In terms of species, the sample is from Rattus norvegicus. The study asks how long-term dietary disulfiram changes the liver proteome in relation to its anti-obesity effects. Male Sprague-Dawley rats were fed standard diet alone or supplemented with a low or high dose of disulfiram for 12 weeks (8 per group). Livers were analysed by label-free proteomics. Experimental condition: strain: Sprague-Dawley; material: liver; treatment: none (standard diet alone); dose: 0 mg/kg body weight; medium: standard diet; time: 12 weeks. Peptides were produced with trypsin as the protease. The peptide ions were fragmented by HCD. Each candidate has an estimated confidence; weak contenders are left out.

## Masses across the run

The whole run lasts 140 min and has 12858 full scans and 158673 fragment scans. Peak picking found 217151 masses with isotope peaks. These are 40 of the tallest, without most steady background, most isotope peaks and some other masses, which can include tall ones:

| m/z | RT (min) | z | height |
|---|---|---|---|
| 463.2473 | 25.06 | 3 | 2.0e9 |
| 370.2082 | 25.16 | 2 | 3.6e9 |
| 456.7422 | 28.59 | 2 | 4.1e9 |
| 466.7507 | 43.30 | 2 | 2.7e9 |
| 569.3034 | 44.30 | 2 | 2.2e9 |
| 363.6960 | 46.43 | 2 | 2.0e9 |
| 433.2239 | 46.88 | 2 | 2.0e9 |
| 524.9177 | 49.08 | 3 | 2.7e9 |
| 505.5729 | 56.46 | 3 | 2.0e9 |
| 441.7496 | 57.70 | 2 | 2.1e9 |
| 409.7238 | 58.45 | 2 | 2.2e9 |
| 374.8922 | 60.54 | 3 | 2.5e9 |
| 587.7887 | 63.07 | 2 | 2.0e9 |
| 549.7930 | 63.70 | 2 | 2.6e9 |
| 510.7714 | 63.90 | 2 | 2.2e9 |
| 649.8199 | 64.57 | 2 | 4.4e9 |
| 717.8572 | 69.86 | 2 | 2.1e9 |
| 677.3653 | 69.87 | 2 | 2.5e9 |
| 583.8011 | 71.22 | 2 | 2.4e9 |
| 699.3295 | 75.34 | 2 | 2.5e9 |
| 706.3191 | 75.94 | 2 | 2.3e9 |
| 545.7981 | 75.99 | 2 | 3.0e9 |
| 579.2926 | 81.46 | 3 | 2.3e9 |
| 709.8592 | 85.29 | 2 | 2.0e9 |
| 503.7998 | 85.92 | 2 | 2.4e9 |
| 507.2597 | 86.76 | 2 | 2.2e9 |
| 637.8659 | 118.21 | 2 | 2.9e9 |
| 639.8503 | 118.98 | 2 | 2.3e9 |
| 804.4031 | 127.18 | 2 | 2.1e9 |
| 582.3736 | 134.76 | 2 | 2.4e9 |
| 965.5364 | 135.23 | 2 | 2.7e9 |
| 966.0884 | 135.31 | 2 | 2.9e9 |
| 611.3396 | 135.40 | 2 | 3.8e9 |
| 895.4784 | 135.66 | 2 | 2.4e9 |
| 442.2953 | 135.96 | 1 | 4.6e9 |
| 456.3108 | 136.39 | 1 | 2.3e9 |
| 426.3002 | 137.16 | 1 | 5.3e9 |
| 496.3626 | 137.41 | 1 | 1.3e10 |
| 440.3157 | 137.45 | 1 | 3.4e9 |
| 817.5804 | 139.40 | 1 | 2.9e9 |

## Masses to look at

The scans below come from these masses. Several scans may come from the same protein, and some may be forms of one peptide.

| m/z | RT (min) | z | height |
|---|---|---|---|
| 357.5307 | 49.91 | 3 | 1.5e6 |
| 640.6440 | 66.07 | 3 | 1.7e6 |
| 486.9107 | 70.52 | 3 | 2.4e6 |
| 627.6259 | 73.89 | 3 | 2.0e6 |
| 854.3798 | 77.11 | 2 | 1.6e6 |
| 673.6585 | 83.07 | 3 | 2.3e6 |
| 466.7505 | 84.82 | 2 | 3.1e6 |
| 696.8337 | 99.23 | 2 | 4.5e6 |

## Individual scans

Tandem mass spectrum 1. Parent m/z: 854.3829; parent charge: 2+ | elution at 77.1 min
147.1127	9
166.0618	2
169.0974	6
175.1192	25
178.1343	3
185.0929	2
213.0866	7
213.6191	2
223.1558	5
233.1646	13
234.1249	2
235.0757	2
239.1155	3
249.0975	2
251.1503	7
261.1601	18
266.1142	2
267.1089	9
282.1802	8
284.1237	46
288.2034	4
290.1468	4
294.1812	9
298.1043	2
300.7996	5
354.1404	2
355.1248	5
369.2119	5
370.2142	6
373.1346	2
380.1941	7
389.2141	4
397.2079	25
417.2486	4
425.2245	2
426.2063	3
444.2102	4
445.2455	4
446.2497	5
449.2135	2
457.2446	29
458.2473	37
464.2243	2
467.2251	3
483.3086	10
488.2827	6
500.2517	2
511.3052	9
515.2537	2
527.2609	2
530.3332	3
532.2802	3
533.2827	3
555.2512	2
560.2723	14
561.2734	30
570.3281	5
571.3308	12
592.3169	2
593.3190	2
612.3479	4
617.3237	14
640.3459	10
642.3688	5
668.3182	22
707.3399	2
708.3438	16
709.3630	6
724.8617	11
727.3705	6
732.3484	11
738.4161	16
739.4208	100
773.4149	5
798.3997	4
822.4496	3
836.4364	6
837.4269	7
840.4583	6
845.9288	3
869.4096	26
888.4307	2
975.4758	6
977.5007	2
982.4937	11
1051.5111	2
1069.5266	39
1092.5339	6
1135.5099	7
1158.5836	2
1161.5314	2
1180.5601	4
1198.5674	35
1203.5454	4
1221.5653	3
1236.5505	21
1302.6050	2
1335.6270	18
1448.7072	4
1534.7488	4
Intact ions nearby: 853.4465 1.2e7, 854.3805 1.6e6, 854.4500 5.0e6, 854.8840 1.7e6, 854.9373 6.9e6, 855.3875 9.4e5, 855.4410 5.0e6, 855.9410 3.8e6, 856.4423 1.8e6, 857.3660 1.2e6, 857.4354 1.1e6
Best candidate: EDAGVTC(+57.02)SDGADLELR
Confidence: 0.99
From: Scavenger receptor cysteine-rich type 1 protein M130 (Cd163, A0A0G2JVY2)
Fragment matches: 175.1192: y1, 288.2034: y2, 298.1043: b3-H2O, 355.1248: b4-H2O, 373.1346: b4, 417.2486: y3, 530.3332: y4, 555.2512: b6-H2O, 668.3182: y12++, 732.3484: y14++, 773.4149: y7, 888.4307: y8, 975.4758: y9, 1135.5099: y10, 1236.5505: y11, 1335.6270: y12

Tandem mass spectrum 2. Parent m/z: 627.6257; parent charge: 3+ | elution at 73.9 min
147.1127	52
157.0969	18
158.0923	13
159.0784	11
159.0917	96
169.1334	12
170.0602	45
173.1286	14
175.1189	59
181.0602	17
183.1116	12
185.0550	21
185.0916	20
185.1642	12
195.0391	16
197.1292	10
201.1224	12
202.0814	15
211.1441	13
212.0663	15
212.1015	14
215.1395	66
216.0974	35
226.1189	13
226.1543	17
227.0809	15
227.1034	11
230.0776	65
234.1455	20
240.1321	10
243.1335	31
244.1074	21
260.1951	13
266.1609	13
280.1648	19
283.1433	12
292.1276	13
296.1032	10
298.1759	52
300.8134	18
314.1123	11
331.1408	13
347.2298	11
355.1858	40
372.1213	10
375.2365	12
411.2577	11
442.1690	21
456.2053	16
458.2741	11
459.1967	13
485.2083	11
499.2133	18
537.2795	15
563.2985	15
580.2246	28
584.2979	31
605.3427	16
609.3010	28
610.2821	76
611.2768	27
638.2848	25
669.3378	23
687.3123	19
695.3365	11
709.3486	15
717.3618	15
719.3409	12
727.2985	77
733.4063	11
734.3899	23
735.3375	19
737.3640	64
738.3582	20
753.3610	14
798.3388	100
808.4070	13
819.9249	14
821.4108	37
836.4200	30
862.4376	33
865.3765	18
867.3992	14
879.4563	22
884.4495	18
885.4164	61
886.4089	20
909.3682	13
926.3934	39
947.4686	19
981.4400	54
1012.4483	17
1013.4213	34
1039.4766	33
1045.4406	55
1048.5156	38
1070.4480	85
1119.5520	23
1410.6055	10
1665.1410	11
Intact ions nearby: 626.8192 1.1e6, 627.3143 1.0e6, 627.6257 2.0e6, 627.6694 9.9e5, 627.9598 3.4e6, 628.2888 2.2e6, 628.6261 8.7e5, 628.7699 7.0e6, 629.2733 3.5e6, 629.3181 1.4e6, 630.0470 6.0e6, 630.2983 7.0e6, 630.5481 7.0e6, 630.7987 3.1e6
Best candidate: HKEDAGVVC(+57.02)SEFM(+15.99)SLR
Confidence: 0.95
From: Scavenger receptor cysteine-rich type 1 protein M130 (Cd163, A0A0G2JVY2)
Fragment matches: 158.0923: y1-NH3, 175.1189: y1, 266.1609: b2, 375.2365: y3, 458.2741: y4-CH4SO, 605.3427: y5-CH4SO, 638.2848: b6, 669.3378: y5, 719.3409: b7-H2O, 735.3375: y13-NH3++, 737.3640: b7, 821.4108: y7-CH4SO, 836.4200: b8, 867.3992: y7-H2O, 885.4164: y7, 981.4400: y8-CH4SO, 1045.4406: y8

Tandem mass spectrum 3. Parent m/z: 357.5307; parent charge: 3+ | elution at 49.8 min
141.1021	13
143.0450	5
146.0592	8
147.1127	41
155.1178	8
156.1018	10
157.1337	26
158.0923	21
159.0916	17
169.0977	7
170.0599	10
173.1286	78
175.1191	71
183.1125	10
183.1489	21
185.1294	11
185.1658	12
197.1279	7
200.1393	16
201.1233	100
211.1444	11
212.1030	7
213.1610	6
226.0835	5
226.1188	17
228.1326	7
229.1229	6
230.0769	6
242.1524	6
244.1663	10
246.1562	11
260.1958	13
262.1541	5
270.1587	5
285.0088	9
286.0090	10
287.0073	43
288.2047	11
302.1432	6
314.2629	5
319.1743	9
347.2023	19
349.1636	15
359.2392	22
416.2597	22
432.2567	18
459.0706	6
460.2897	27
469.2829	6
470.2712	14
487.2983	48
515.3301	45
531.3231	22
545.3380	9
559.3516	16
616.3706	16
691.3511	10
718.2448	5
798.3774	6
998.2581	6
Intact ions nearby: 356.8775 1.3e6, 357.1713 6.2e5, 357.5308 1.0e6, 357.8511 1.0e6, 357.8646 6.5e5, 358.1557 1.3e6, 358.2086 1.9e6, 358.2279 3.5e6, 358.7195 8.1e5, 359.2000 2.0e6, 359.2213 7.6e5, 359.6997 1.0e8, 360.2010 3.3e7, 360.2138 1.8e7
Best candidate: no peptide assigned

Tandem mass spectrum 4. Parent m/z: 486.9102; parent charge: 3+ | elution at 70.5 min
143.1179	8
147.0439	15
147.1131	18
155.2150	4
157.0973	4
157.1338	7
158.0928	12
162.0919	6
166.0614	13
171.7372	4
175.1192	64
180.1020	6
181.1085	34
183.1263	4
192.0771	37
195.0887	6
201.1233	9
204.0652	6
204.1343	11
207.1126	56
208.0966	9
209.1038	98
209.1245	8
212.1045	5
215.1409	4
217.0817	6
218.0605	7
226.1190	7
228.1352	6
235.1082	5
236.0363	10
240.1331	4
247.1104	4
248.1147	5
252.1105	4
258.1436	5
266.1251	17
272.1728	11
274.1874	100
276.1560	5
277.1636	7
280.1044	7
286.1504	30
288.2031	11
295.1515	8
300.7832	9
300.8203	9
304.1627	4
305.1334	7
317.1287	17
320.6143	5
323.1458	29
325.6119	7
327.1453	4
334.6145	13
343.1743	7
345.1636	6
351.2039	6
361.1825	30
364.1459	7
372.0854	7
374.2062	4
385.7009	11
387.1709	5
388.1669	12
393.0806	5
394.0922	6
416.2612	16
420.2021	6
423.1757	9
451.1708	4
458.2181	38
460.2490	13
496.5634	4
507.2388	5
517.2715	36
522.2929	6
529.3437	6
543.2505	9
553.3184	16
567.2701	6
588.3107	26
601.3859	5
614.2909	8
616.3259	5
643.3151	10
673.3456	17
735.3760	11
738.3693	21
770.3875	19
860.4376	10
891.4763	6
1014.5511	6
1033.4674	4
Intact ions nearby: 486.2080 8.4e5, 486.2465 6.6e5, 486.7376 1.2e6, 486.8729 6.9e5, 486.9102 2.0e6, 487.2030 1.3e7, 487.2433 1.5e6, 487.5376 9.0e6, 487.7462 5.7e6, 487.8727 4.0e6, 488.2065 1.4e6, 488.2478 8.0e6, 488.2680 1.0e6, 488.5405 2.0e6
Best candidate: C(+57.02)GVALSTPGGAHFGK
Confidence: 0.90
From: Scavenger receptor cysteine-rich type 1 protein M130 (Cd163, A0A0G2JVY2)
Fragment matches: 147.1131: y1, 204.1343: y2, 218.0605: b2, 317.1287: b3, 351.2039: y3, 385.7009: y8++, 388.1669: b4, 616.3259: y6, 673.3456: y7, 770.3875: y8

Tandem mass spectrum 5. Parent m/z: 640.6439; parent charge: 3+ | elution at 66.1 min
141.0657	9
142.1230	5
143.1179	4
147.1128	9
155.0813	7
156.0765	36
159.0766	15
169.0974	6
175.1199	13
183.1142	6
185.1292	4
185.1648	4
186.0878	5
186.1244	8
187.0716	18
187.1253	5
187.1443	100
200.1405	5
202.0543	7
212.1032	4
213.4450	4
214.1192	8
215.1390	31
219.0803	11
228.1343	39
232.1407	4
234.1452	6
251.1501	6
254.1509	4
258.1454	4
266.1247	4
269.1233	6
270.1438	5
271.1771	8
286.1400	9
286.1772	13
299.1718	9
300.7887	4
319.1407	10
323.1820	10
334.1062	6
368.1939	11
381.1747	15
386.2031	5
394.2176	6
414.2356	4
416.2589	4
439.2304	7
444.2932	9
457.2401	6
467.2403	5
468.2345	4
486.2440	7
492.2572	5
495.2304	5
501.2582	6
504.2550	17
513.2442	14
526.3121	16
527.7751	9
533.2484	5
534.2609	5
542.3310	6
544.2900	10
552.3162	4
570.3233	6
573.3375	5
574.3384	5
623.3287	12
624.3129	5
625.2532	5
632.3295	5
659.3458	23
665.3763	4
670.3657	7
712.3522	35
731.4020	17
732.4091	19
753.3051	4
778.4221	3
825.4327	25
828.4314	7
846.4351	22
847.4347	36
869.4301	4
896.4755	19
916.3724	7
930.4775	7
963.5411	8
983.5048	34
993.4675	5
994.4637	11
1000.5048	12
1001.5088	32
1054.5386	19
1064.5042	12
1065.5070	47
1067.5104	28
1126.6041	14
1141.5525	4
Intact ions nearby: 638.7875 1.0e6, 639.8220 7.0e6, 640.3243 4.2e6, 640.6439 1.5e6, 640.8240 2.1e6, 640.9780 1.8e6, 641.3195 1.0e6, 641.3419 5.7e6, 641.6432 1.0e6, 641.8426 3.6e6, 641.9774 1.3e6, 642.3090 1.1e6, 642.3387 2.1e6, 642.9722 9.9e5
Best candidate: GEVLIHQVQYQEM(+15.99)DSK
Confidence: 0.90
From: Scavenger receptor cysteine-rich type 1 protein M130 (Cd163, A0A0G2JVY2)
Fragment matches: 147.1128: y1, 159.0766: a2, 187.0716: b2, 234.1452: y2, 258.1454: a3, 286.1400: b3, 625.2532: y5, 753.3051: y6, 916.3724: y7

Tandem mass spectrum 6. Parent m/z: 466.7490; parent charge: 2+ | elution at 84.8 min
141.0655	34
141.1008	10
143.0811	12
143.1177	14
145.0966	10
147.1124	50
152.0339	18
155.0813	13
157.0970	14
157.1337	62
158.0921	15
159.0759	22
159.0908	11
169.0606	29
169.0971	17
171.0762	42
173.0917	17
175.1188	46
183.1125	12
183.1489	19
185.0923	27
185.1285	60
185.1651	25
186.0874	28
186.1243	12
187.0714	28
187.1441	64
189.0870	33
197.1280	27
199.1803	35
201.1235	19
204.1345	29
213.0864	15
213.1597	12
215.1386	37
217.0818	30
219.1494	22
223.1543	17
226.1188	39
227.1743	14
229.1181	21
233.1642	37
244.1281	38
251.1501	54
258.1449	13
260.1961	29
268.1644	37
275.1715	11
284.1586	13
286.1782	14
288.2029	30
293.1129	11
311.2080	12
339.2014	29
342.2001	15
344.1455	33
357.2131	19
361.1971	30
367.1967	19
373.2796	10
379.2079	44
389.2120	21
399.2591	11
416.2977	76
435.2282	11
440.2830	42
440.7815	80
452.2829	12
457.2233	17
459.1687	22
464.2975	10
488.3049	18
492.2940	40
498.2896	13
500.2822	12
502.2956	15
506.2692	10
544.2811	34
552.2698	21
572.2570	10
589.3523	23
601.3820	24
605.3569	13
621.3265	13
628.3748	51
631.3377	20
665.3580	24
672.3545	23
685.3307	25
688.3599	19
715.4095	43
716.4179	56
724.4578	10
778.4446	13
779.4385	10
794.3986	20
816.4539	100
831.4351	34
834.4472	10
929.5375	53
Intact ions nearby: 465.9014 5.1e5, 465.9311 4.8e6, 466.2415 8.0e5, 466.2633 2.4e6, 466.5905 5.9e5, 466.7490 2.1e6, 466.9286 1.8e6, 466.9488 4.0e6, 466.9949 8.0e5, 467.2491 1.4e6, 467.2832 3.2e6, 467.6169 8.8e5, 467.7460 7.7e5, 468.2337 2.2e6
Best candidate: TDDLDLLK
Confidence: 0.90
From: Scavenger receptor cysteine-rich type 1 protein M130 (Cd163, A0A0G2JVY2)
Fragment matches: 147.1124: y1, 189.0870: a2, 217.0818: b2, 260.1961: y2, 373.2796: y3, 488.3049: y4, 601.3820: y5, 716.4179: y6, 831.4351: y7
Likely also present: IAATILTSPDLRK [z=3] - 185.1285: b2, 357.2131: b4, 416.2977: y3, 628.3748: y5, 715.4095: y6, 816.4539: y7, 929.5375: y8

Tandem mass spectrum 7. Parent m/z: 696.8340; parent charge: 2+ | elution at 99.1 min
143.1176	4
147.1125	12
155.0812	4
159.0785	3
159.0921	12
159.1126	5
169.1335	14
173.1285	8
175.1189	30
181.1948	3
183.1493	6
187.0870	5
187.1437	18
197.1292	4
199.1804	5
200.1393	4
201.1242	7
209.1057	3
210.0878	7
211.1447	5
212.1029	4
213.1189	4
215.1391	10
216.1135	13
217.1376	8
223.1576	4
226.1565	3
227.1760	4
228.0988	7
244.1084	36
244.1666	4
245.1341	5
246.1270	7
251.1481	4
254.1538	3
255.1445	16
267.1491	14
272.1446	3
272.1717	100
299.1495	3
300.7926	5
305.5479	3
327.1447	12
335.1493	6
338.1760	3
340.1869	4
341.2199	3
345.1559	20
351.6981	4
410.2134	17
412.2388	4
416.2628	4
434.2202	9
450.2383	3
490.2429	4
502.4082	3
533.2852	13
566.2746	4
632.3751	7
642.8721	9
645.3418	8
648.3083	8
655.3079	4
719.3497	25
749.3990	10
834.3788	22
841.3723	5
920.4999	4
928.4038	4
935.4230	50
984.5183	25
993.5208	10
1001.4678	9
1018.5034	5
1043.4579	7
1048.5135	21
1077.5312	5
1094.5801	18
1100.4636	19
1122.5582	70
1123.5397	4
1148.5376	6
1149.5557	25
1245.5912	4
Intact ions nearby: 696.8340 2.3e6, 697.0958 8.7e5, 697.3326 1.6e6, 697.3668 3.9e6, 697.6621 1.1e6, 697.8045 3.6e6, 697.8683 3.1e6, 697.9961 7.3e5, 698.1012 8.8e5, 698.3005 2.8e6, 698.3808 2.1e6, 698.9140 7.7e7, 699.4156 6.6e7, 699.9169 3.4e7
Best candidate: GWTLTDADVVC(+57.02)R
Confidence: 0.99
From: Scavenger receptor cysteine-rich type 1 protein M130 (Cd163, A0A0G2JVY2)
Fragment matches: 159.0921: W immonium, 175.1189: y1, 216.1135: a2, 244.1084: b2, 327.1447: b3-H2O, 335.1493: y2, 345.1559: b3, 434.2202: y3, 533.2852: y4, 566.2746: y10-H2O++, 648.3083: y5, 719.3497: y6, 834.3788: y7, 935.4230: y8, 1048.5135: y9, 1149.5557: y10

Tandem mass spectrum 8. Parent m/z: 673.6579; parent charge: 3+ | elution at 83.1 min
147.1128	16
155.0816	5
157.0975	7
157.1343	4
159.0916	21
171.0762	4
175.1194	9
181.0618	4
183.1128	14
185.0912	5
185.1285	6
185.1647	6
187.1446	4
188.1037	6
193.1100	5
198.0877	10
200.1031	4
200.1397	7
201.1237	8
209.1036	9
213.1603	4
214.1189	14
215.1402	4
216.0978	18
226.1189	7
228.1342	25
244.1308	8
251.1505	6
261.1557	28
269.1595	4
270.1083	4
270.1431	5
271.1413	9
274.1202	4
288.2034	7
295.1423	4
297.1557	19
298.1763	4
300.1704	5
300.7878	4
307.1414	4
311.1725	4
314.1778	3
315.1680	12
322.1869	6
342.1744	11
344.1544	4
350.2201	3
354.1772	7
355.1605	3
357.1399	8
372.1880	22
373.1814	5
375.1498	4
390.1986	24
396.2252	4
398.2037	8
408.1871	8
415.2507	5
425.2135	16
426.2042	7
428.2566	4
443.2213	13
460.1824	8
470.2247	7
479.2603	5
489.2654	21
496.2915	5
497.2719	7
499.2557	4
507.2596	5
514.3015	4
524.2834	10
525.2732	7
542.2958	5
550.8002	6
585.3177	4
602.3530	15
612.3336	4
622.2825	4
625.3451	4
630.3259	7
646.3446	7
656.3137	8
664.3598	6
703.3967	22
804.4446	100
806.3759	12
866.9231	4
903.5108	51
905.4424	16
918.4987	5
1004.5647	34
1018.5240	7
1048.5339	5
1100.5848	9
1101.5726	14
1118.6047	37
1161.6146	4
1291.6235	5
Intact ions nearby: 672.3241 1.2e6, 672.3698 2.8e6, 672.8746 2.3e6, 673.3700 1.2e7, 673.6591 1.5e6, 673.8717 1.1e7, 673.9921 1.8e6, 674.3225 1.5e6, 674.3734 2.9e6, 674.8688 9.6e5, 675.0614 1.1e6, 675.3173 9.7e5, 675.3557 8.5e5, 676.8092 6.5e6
Best candidate: QASPSQESWIVC(+57.02)DDKIR
Confidence: 0.90
From: Scavenger receptor cysteine-rich type 1 protein M130 (Cd163, A0A0G2JVY2)
Fragment matches: 159.0916: W immonium, 175.1194: y1, 200.1031: b2, 200.1397: y3-NH3++, 270.1083: b3-NH3, 288.2034: y2, 315.1680: y5-NH3++, 514.3015: y4-NH3, 646.3446: y5, 806.3759: y6, 866.9231: y14++, 905.4424: y7, 1018.5240: y8, 1291.6235: y10
Likely also present: AGVNTVTTLVENK [z=2] - 147.1128: y1, 228.1342: b3, 261.1557: y2, 342.1744: b4, 443.2213: b5, 489.2654: y4, 703.3967: y6, 804.4446: y7, 903.5108: y8

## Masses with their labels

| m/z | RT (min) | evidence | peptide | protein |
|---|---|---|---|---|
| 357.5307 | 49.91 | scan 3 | unknown | - |
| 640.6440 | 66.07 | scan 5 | GEVLIHQVQYQEM(+15.99)DSK | Cd163 |
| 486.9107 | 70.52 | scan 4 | C(+57.02)GVALSTPGGAHFGK | Cd163 |
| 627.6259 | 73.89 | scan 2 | HKEDAGVVC(+57.02)SEFM(+15.99)SLR | Cd163 |
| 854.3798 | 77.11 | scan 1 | EDAGVTC(+57.02)SDGADLELR | Cd163 |
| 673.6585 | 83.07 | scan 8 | QASPSQESWIVC(+57.02)DDKIR | Cd163 |
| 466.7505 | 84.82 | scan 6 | TDDLDLLK | Cd163 |
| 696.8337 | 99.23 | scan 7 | GWTLTDADVVC(+57.02)R | Cd163 |

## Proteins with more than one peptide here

- Scans 1, 2, 4, 5, 6, 7 and 8: 7 peptides of Scavenger receptor cysteine-rich type 1 protein M130 (Cd163, A0A0G2JVY2). These scans cover residues 358-373, 400-411, 627-641, 812-827, 916-932 and 1083-1106 of its 1151 residues.